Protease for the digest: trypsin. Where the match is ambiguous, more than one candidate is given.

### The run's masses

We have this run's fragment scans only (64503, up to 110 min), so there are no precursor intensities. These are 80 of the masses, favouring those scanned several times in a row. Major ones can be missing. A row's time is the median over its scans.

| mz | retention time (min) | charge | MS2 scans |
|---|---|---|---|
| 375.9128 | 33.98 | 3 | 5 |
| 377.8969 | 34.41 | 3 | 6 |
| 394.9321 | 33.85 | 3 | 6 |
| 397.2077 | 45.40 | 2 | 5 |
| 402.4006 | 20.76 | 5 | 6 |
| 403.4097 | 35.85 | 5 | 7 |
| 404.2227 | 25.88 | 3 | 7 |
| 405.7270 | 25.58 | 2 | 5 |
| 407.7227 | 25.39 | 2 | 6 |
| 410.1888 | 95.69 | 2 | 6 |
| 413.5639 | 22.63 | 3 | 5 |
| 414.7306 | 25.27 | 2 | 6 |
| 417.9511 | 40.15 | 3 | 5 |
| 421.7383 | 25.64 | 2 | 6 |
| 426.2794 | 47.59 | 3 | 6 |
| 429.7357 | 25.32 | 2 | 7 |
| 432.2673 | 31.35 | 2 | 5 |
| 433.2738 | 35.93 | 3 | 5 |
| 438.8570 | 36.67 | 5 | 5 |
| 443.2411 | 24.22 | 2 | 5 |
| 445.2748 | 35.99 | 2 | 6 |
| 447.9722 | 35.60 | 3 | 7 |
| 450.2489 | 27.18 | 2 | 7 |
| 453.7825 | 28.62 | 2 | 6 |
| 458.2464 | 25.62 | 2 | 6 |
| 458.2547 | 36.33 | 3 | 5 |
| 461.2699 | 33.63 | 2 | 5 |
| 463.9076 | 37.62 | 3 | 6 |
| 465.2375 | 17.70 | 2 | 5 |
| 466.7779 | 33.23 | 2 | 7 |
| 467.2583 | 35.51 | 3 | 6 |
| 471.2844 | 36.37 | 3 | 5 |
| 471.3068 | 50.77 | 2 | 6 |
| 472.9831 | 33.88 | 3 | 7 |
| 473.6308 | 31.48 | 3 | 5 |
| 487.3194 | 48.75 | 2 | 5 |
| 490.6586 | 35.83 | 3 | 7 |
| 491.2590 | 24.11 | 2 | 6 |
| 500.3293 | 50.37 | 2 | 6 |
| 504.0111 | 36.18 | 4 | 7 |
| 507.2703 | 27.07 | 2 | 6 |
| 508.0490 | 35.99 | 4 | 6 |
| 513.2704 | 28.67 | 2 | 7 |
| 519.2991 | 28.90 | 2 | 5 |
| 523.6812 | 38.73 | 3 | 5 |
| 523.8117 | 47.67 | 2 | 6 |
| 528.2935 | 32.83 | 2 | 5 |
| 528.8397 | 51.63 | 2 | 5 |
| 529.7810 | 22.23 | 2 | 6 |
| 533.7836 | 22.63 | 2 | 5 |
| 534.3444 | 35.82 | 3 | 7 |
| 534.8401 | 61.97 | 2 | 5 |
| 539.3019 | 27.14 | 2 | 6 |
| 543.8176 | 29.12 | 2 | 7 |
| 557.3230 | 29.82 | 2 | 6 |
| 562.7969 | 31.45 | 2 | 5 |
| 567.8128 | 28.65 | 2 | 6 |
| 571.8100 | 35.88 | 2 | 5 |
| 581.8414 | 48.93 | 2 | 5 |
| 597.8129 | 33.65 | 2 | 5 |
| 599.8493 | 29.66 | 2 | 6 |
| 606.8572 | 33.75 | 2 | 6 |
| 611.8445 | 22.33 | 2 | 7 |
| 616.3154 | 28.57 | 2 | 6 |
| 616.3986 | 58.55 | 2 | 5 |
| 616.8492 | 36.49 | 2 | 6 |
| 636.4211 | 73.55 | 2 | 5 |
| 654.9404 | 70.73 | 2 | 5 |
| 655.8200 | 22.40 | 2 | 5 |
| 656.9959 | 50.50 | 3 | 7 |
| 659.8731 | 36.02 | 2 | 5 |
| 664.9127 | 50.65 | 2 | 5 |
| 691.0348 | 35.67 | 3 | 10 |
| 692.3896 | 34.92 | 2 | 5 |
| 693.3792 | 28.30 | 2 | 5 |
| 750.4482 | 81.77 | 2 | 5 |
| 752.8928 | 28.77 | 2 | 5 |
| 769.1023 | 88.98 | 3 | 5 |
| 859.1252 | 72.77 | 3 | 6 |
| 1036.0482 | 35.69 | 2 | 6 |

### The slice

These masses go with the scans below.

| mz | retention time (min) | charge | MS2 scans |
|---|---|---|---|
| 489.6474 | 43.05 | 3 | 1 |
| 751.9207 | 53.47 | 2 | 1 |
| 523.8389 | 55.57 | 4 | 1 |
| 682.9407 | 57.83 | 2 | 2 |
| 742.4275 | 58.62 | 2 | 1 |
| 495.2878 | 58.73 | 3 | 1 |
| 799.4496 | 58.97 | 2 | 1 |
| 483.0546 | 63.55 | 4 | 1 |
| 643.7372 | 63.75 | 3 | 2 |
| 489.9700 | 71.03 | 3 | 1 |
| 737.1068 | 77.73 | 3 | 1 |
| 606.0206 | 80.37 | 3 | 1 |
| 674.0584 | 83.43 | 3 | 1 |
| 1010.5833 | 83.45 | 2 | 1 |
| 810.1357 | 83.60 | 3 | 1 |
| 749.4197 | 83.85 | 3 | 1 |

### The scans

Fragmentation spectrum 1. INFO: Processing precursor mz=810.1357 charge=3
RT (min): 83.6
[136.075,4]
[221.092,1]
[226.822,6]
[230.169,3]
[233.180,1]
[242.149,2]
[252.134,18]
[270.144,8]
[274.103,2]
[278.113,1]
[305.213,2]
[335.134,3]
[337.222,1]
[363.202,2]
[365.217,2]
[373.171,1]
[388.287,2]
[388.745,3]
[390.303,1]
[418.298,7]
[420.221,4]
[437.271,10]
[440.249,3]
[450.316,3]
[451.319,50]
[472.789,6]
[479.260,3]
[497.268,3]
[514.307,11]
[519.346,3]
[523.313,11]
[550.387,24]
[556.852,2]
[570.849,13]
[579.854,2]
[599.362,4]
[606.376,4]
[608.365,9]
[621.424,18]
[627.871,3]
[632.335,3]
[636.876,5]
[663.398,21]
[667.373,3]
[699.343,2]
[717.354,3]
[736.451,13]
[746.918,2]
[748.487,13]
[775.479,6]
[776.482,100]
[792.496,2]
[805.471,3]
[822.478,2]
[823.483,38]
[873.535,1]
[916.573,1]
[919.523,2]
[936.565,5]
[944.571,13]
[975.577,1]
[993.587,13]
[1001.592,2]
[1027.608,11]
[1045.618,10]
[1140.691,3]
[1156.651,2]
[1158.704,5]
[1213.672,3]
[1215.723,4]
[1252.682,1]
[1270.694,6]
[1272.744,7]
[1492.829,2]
Annotated peaks:
  451.319 y1 +K[+304.2071]
  550.387 y2 +V
  621.424 y3 +A
  736.451 y4 +D
  823.483 y5 +S
  936.565 y6 +I
  993.587 y7 +G
  1156.651 y8 +Y
  1213.672 y9 +G
  1270.694 y10 +G
  418.298 b1 +[+304.2071]-I
  519.346 b2 +T
  606.376 b3 +S
  663.398 b4 +G
  776.482 b5 +L
  873.535 b6 +P
  944.571 b7 +A
  1045.618 b8 +T
  1158.704 b9 +L
  1215.723 b10 +G
  1272.744 b11 +G
  1492.829 b13 +YG
  805.471 y5-H2O
  975.577 y7-H2O
  1252.682 y10-H2O
  1027.608 b8-H2O
  1140.691 b9-H2O
  390.303 a1
  748.487 a5
  916.573 a7
  221.092 internal-GY
  252.134 internal-PAT-H2O
  270.144 internal-PAT
  274.103 internal-SDA
  278.113 internal-GGY
  335.134 internal-GGYG
  373.171 internal-GISD
  440.249 internal-PATLG
  497.268 internal-PATLGG
  136.075 immonium Y
  305.213 intact tag
ID: [+304.2071]-ITSGLPATLGGYGISDAVK[+304.2071] - 99%

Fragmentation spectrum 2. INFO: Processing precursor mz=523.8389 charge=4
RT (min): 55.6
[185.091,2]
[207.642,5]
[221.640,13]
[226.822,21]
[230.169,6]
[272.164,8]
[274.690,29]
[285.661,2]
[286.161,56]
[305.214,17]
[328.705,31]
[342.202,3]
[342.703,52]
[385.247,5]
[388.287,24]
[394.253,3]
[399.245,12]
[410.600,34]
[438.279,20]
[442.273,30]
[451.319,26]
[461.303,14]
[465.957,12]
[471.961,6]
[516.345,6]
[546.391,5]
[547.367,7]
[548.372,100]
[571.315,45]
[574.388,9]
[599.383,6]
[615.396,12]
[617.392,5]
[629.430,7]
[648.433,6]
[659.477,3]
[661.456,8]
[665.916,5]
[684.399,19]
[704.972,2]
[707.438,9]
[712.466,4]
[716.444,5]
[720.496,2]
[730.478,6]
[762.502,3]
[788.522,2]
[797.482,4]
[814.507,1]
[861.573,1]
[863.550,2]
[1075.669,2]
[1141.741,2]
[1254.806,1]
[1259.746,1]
Annotated peaks:
  451.319 y1 +K[+304.2071]
  548.372 y2 +P
  274.690 y2^2+
  661.456 y3 +L
  762.502 y4 +T
  863.550 y5 +T
  648.433 y6^2+ +K[+304.2071]
  704.972 y7^2+ +I
  442.273 b1 +[+304.2071]-H
  221.640 b1^2+
  571.315 b2 +E
  286.161 b2^2+
  684.399 b3 +I
  342.703 b3^2+
  797.482 b4 +I
  399.245 b4^2+
  615.396 b5^2+ +K[+304.2071]
  410.600 b5^3+
  665.916 b6^2+ +T
  716.444 b7^2+ +T
  707.438 b7-H2O^2+
  546.391 internal-IK[+304.2071]
  659.477 internal-IIK[+304.2071]
  788.522 internal-EIIK[+304.2071]
  305.214 intact tag
ID: [+304.2071]-HEIIK[+304.2071]TTLPK[+304.2071] - 99%

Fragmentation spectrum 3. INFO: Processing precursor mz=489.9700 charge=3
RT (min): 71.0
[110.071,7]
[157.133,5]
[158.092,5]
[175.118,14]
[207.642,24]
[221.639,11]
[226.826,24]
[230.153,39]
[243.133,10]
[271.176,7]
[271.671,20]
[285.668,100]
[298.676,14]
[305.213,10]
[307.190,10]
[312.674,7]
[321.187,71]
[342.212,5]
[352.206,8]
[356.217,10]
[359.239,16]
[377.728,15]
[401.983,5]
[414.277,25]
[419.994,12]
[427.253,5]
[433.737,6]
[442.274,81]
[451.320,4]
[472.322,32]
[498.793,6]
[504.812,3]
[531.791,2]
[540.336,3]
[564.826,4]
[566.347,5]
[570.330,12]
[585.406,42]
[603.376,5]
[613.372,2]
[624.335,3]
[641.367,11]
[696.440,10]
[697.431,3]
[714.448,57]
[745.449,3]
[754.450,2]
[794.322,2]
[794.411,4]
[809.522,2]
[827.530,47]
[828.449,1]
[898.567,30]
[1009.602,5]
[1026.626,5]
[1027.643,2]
Annotated peaks:
  175.118 y1 +R
  359.239 y3 +AL
  472.322 y4 +L
  585.406 y5 +L
  714.448 y6 +E
  827.530 y7 +L
  898.567 y8 +A
  1026.626 y9 +Q
  442.274 b1 +[+304.2071]-H
  221.639 b1^2+
  570.330 b2 +Q
  285.668 b2^2+
  641.367 b3 +A
  321.187 b3^2+
  754.450 b4 +L
  377.728 b4^2+
  498.793 b6^2+ +EL
  158.092 y1-NH3
  271.176 y2-NH3
  342.212 y3-NH3
  696.440 y6-H2O
  809.522 y7-H2O
  1009.602 y9-NH3
  504.812 y9-H2O^2+
  624.335 b3-NH3
  312.674 b3-NH3^2+
  433.737 b5-NH3^2+
  613.372 a3
  243.133 internal-LE
  356.217 internal-LEL
  427.253 internal-ALEL
  110.071 immonium H
  305.213 intact tag
ID: [+304.2071]-HQALELLALR - 99%

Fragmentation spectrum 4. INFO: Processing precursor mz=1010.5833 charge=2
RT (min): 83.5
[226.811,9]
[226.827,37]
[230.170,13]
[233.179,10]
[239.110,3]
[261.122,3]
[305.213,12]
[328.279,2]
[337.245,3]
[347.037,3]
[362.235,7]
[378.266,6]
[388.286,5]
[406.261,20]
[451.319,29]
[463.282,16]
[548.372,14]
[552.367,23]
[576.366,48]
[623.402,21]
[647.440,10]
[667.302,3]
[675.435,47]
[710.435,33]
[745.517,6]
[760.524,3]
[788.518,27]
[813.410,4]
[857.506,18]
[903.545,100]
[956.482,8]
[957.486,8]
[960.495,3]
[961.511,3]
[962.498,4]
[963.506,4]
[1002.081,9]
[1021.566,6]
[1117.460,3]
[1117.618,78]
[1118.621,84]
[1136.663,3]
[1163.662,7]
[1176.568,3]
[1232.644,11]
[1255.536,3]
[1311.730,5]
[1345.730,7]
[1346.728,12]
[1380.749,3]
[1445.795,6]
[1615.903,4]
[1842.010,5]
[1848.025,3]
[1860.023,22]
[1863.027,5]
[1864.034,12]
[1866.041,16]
Annotated peaks:
  451.319 y1 +K[+304.2071]
  552.367 y2 +T
  623.402 y3 +A
  710.435 y4 +S
  857.506 y5 +F
  1117.618 y7 +PY
  1232.644 y8 +D
  1345.730 y9 +L
  406.261 b1 +[+304.2071]-T
  463.282 b2 +G
  576.366 b3 +L
  675.435 b4 +V
  788.518 b5 +L
  903.545 b6 +D
  1163.662 b8 +PY
  378.266 a1
  548.372 a3
  647.440 a4
  760.524 a5
  261.122 internal-PY
  305.213 intact tag
  1118.621 y7 M+1
ID: [+304.2071]-TGLVLDPYFSATK[+304.2071] - 99%

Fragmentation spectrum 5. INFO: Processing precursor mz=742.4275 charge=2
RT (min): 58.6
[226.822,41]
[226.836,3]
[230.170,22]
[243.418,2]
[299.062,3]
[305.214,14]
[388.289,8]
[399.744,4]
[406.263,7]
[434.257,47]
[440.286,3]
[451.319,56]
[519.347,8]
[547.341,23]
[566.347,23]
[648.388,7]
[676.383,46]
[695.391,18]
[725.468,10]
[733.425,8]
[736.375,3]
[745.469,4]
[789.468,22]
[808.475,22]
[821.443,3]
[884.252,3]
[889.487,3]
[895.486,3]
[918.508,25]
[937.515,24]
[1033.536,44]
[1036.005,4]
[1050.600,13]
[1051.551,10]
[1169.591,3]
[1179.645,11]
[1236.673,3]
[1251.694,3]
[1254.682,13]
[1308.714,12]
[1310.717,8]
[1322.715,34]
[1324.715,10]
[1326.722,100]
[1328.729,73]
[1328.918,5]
Annotated peaks:
  451.319 y1 +K[+304.2071]
  566.347 y2 +D
  695.391 y3 +E
  808.475 y4 +L
  937.515 y5 +E
  1050.600 y6 +I
  434.257 b1 +[+304.2071]-E
  547.341 b2 +I
  676.383 b3 +E
  789.468 b4 +L
  918.508 b5 +E
  1033.536 b6 +D
  406.263 a1
  519.347 a2
  648.388 a3
  733.425 precursor-H2O^2+
  305.214 intact tag
ID: [+304.2071]-EIELEDK[+304.2071] - 99%

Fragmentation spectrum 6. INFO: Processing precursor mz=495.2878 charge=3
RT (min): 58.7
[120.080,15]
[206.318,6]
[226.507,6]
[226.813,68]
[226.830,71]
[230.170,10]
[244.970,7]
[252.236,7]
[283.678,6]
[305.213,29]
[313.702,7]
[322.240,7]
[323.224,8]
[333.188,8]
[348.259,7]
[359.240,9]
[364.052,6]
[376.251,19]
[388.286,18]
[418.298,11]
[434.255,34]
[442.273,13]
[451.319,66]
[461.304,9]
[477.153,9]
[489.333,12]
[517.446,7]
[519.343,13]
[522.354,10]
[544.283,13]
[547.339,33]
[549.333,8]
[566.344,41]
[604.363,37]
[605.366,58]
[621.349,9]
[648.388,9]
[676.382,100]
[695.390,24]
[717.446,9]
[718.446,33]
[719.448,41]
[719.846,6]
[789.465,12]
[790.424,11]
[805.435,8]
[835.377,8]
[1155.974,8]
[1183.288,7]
Same neutral mass as scan 5, at another charge and at about the same time. The peaks in common include that scan's b1, b2, b3, b4, y1, y2 and y3.
Annotated peaks:
  451.319 y1 +K[+304.2071]
  566.344 y2 +D
  283.678 y2^2+
  695.390 y3 +E
  434.255 b1 +[+304.2071]-E
  547.339 b2 +I
  676.382 b3 +E
  789.465 b4 +L
  519.343 a2
  648.388 a3
  305.213 intact tag
ID: [+304.2071]-EIELEDK[+304.2071] - 98%

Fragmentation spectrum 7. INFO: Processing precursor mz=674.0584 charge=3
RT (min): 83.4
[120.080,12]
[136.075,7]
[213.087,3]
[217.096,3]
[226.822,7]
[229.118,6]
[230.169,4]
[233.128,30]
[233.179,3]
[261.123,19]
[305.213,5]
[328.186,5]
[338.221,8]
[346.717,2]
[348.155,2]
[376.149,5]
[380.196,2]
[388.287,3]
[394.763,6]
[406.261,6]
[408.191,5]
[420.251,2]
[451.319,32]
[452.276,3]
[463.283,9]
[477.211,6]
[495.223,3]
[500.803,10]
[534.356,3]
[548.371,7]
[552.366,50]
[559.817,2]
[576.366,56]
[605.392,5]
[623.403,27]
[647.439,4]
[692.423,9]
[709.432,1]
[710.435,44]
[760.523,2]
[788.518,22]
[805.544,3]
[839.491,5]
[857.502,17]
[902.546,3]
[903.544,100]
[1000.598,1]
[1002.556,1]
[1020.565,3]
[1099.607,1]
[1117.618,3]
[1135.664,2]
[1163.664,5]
The same neutral mass as scan 4, in a different charge state and at about the same time. Shared peaks include scan 4's b6, b8, y1, y2, y3, y4, y5 and y7.
Annotated peaks:
  451.319 y1 +K[+304.2071]
  552.366 y2 +T
  623.403 y3 +A
  710.435 y4 +S
  857.502 y5 +F
  1020.565 y6 +Y
  1117.618 y7 +P
  406.261 b1 +[+304.2071]-T
  463.283 b2 +G
  576.366 b3 +L
  788.518 b5 +VL
  903.544 b6 +D
  1000.598 b7 +P
  1163.664 b8 +Y
  534.356 y2-H2O
  605.392 y3-H2O
  692.423 y4-H2O
  346.717 y4-H2O^2+
  839.491 y5-H2O
  420.251 y5-H2O^2+
  1002.556 y6-H2O
  1099.607 y7-H2O
  548.371 a3
  760.523 a5
  1135.664 a8
  213.087 internal-DP
  229.118 internal-LD
  233.128 internal-PY-CO
  261.123 internal-PY
  328.186 internal-VLD
  376.149 internal-DPY
  408.191 internal-PYF
  495.223 internal-PYFS
  120.080 immonium F
  136.075 immonium Y
  305.213 intact tag
ID: [+304.2071]-TGLVLDPYFSATK[+304.2071] - 99%

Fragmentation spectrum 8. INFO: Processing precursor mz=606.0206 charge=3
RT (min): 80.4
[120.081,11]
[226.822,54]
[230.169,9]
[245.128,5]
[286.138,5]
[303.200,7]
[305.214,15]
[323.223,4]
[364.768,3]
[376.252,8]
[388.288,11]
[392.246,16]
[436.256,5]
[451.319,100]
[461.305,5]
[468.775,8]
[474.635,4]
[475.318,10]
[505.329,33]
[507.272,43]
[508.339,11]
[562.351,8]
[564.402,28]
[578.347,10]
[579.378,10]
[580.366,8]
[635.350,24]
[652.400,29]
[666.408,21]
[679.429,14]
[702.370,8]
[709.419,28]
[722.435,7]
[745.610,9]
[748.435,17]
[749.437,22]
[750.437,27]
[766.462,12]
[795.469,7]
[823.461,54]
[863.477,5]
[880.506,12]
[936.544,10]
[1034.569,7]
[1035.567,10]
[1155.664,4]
Annotated peaks:
  451.319 y1 +K[+304.2071]
  564.402 y2 +L
  679.429 y3 +D
  766.462 y4 +S
  880.506 y5 +N
  392.246 b1 +[+304.2071]-S
  505.329 b2 +L
  652.400 b3 +F
  709.419 b4 +G
  823.461 b5 +N
  936.544 b6 +L
  749.437 y4-NH3
  863.477 y5-NH3
  795.469 a5
  120.081 immonium F
  305.214 intact tag
ID: [+304.2071]-SLFGNLNSDLK[+304.2071] - 99%

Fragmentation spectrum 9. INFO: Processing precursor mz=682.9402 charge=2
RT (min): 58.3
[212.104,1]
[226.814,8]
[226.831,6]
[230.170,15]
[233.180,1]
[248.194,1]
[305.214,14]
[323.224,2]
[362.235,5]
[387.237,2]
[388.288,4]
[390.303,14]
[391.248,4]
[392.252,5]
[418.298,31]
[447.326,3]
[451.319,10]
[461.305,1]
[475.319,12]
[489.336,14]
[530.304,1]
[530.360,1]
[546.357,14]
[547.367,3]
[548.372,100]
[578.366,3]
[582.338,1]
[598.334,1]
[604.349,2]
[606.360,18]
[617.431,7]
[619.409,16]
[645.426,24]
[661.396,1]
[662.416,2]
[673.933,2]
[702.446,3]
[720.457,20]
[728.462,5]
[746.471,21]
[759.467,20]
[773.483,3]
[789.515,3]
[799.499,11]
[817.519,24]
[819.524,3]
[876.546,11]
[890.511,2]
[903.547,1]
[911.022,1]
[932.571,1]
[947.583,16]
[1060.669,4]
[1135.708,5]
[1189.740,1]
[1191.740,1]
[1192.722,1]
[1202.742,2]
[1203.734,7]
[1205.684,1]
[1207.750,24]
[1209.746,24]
Annotated peaks:
  451.319 y1 +K[+304.2071]
  548.372 y2 +P
  619.409 y3 +A
  720.457 y4 +T
  819.524 y5 +V
  876.546 y6 +G
  947.583 y7 +A
  418.298 b1 +[+304.2071]-I
  489.336 b2 +A
  546.357 b3 +G
  645.426 b4 +V
  746.471 b5 +T
  530.360 y2-H2O
  702.446 y4-H2O
  728.462 b5-H2O
  799.499 b6-H2O
  390.303 a1
  617.431 a4
  673.933 precursor-H2O^2+
  305.214 intact tag
ID: [+304.2071]-IAGVTAPK[+304.2071] - 99%

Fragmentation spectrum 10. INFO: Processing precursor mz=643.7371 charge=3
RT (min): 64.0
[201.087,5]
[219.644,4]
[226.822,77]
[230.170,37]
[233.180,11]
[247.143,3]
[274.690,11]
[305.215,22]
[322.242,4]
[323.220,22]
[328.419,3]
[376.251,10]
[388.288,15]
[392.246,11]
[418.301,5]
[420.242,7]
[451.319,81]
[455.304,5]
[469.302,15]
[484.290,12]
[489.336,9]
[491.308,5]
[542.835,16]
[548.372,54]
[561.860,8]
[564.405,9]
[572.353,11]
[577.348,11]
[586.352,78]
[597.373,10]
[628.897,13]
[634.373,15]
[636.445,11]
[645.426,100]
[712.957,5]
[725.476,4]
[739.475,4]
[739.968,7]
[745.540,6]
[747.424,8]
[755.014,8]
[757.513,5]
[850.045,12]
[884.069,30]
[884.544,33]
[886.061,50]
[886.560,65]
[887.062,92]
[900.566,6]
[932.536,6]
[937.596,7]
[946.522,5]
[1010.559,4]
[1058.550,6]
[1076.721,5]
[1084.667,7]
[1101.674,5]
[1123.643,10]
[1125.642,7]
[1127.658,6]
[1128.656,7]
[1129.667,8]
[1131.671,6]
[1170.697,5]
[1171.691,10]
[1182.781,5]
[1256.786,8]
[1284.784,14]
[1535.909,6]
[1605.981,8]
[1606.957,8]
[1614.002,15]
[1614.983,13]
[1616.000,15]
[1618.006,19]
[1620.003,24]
Annotated peaks:
  451.319 y1 +K[+304.2071]
  548.372 y2 +P
  274.690 y2^2+
  645.426 y3 +P
  323.220 y3^2+
  937.596 b3 +[+304.2071]-K[+304.2071]AE
  469.302 b3^2+
  1084.667 b4 +F
  542.835 b4^2+
  1171.691 b5 +S
  586.352 b5^2+
  1284.784 b6 +L
  577.348 b5-H2O^2+
  1256.786 a6
  305.215 intact tag
ID: [+304.2071]-K[+304.2071]AEFSLPPK[+304.2071] - 98%

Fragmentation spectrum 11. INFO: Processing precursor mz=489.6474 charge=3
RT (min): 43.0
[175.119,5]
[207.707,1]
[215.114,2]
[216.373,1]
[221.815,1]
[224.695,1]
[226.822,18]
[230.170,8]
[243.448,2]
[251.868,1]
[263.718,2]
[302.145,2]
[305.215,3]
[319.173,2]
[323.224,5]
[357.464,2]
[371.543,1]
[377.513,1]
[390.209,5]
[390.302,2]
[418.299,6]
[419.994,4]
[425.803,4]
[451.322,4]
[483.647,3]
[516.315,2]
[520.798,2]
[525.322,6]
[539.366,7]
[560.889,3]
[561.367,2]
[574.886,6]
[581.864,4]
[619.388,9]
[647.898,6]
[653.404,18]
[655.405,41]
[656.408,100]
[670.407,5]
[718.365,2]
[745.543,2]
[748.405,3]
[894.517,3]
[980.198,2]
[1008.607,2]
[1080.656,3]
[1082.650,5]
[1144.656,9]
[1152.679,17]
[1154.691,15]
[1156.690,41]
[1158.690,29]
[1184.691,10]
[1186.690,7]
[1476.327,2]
Annotated peaks:
  175.119 y1 +R
  319.173 y3 +SG
  390.209 y4 +A
  525.322 y7^2+ +K[+304.2071]QV
  418.299 b1 +[+304.2071]-I
  425.803 b2^2+ +K[+304.2071]
  539.366 b4^2+ +QV
  574.886 b5^2+ +A
  215.114 y2-NH3
  302.145 y3-NH3
  516.315 y7-H2O^2+
  390.302 a1
  483.647 precursor-H2O^3+
  305.215 intact tag
ID: [+304.2071]-IK[+304.2071]QVASGR - 90%

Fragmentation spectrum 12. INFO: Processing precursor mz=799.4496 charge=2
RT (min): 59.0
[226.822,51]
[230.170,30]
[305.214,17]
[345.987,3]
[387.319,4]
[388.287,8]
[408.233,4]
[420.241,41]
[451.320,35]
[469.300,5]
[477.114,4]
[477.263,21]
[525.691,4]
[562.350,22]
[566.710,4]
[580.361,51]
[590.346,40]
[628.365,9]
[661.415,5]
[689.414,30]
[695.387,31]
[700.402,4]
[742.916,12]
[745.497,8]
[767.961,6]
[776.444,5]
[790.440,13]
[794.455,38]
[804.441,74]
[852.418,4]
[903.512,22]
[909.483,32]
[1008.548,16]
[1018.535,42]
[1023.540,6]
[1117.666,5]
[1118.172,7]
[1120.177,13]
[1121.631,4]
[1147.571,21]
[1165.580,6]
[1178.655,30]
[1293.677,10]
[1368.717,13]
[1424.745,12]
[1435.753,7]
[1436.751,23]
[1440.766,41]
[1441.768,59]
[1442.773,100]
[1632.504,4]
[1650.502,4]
Annotated peaks:
  451.320 y1 +K[+304.2071]
  580.361 y2 +E
  695.387 y3 +D
  794.455 y4 +V
  909.483 y5 +D
  1008.548 y6 +V
  1121.631 y7 +L
  1178.655 y8 +G
  420.241 b1 +[+304.2071]-D
  477.263 b2 +G
  590.346 b3 +L
  689.414 b4 +V
  804.441 b5 +D
  903.512 b6 +V
  1018.535 b7 +D
  1147.571 b8 +E
  776.444 y4-H2O
  562.350 a3
  661.415 a4
  790.440 precursor-H2O^2+
  305.214 intact tag
ID: [+304.2071]-DGLVDVDEK[+304.2071] - 99%

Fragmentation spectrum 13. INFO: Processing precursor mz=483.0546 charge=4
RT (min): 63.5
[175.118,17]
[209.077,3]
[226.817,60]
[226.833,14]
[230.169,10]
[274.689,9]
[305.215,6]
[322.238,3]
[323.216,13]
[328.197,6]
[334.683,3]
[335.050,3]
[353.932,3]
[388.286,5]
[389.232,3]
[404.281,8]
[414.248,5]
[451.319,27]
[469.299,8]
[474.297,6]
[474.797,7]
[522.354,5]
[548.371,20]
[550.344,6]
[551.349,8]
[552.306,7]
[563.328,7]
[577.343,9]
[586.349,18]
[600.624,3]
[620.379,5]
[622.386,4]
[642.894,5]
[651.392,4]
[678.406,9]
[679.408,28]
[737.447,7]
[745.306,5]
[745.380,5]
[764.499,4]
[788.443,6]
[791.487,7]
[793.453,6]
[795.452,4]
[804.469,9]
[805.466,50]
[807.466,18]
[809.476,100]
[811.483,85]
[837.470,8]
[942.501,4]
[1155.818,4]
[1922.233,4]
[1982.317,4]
Same neutral mass as scan 10, in a different charge state and at about the same time. Recurring here: that scan's b3^2+, b5^2+, y1, y2, y2^2+ and y3^2+.
Annotated peaks:
  451.319 y1 +K[+304.2071]
  548.371 y2 +P
  274.689 y2^2+
  323.216 y3^2+ +P
  469.299 b3^2+ +[+304.2071]-K[+304.2071]AE
  586.349 b5^2+ +FS
  642.894 b6^2+ +L
  577.343 b5-H2O^2+
  305.215 intact tag
ID: [+304.2071]-K[+304.2071]AEFSLPPK[+304.2071] - 99%

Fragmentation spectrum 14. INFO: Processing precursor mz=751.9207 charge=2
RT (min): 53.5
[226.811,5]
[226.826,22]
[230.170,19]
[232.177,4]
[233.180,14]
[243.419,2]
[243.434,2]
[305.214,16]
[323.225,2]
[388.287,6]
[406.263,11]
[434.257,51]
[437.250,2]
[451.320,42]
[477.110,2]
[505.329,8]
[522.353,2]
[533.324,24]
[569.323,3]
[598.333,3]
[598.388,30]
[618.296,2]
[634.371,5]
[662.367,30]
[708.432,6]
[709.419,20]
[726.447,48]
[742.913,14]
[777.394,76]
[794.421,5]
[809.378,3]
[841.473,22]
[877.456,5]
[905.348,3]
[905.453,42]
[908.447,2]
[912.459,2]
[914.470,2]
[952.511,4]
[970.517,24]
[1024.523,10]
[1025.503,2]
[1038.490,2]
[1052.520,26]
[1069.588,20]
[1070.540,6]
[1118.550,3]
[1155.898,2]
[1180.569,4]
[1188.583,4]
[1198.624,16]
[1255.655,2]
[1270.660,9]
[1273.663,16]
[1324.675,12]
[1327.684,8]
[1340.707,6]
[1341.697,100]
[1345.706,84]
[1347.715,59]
Annotated peaks:
  451.320 y1 +K[+304.2071]
  598.388 y2 +F
  726.447 y3 +Q
  841.473 y4 +D
  970.517 y5 +E
  1069.588 y6 +V
  434.257 b1 +[+304.2071]-E
  533.324 b2 +V
  662.367 b3 +E
  777.394 b4 +D
  905.453 b5 +Q
  1052.520 b6 +F
  708.432 y3-H2O
  709.419 y3-NH3
  952.511 y5-H2O
  406.263 a1
  505.329 a2
  634.371 a3
  877.456 a5
  1024.523 a6
  742.913 precursor-H2O^2+
  305.214 intact tag
ID: [+304.2071]-EVEDQFK[+304.2071] - 99%

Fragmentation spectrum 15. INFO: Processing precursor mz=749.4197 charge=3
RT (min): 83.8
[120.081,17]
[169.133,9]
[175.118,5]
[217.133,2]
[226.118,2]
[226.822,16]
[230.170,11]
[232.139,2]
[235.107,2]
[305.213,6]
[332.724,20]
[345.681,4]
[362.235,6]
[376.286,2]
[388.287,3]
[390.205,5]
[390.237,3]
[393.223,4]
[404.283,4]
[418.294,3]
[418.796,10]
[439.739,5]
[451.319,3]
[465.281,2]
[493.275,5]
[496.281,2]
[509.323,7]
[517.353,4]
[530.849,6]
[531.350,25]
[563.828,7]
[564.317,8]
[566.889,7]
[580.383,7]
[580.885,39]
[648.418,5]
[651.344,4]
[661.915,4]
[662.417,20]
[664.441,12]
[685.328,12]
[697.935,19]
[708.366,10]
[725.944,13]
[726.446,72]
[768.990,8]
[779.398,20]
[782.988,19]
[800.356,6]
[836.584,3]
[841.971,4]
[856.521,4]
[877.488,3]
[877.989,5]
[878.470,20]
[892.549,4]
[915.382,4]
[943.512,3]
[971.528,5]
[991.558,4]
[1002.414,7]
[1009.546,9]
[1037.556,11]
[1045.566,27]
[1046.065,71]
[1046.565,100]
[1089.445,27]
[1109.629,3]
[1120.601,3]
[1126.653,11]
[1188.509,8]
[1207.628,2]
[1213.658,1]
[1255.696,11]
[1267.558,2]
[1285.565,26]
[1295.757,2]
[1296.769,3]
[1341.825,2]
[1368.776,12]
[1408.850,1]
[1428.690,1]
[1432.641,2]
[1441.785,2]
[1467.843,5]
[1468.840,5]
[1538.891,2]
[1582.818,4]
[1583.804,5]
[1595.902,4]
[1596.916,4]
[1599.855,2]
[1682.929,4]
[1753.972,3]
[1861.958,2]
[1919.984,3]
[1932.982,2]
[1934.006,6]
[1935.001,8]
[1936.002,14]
Annotated peaks:
  175.118 y1 +R
  232.139 y2 +G
  664.441 y3 +K[+304.2071]
  332.724 y3^2+
  390.237 y4^2+ +D
  892.549 y5 +L
  1126.653 y7 +SF
  563.828 y7^2+
  1255.696 y8 +E
  1368.776 y9 +I
  1467.843 y10 +V
  1538.891 y11 +A
  1595.902 y12 +G
  1682.929 y13 +S
  841.971 y13^2+
  1753.972 y14 +A
  877.488 y14^2+
  362.235 b1 +[+304.2071]-G
  493.275 b2 +M
  564.317 b3 +A
  651.344 b4 +S
  708.366 b5 +G
  779.398 b6 +A
  878.470 b7 +V
  991.558 b8 +I
  1120.601 b9 +E
  1207.628 b10 +S
  1582.818 b13 +FLD
  1109.629 y7-NH3
  465.281 a2
  120.081 immonium F
  305.213 intact tag
  877.989 y14^2+ M+1
  1468.840 y10 M+1
  1596.916 y12 M+1
ID: [+304.2071]-GMASGAVIESFLDK[+304.2071]GR - 99%

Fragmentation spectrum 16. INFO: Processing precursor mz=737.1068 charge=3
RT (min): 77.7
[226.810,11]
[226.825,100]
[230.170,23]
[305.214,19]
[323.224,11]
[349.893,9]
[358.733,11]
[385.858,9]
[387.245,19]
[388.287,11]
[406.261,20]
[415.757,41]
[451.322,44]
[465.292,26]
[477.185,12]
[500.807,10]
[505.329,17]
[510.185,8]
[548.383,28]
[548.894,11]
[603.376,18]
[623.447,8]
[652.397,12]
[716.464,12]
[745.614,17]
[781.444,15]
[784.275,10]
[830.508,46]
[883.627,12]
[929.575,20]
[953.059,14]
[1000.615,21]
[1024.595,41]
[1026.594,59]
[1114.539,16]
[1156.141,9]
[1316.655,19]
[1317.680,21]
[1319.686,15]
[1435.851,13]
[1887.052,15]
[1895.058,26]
Annotated peaks:
  451.322 y1 +K[+304.2071]
  883.627 y2 +K[+304.2071]
  548.383 y4^2+ +LV
  406.261 b1 +[+304.2071]-T
  505.329 b2 +V
  652.397 b3 +F
  781.444 b4 +E
  1114.539 b7 +SMD
  305.214 intact tag
ID: [+304.2071]-TVFESMDLVK[+304.2071]K[+304.2071] - 99%

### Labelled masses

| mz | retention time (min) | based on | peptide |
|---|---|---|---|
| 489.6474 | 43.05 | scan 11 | [+304.2071]-IK[+304.2071]QVASGR |
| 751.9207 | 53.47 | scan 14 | [+304.2071]-EVEDQFK[+304.2071] |
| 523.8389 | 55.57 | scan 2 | [+304.2071]-HEIIK[+304.2071]TTLPK[+304.2071] |
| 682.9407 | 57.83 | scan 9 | [+304.2071]-IAGVTAPK[+304.2071] |
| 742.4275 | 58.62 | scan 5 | [+304.2071]-EIELEDK[+304.2071] |
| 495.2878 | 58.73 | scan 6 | [+304.2071]-EIELEDK[+304.2071] |
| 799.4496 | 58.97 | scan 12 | [+304.2071]-DGLVDVDEK[+304.2071] |
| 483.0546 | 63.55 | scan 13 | [+304.2071]-K[+304.2071]AEFSLPPK[+304.2071] |
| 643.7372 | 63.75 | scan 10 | [+304.2071]-K[+304.2071]AEFSLPPK[+304.2071] |
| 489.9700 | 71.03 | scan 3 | [+304.2071]-HQALELLALR |
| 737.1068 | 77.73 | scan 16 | [+304.2071]-TVFESMDLVK[+304.2071]K[+304.2071] |
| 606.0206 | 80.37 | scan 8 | [+304.2071]-SLFGNLNSDLK[+304.2071] |
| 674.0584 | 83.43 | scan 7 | [+304.2071]-TGLVLDPYFSATK[+304.2071] |
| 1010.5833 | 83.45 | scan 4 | [+304.2071]-TGLVLDPYFSATK[+304.2071] |
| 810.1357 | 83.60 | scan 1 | [+304.2071]-ITSGLPATLGGYGISDAVK[+304.2071] |
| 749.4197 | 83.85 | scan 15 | [+304.2071]-GMASGAVIESFLDK[+304.2071]GR |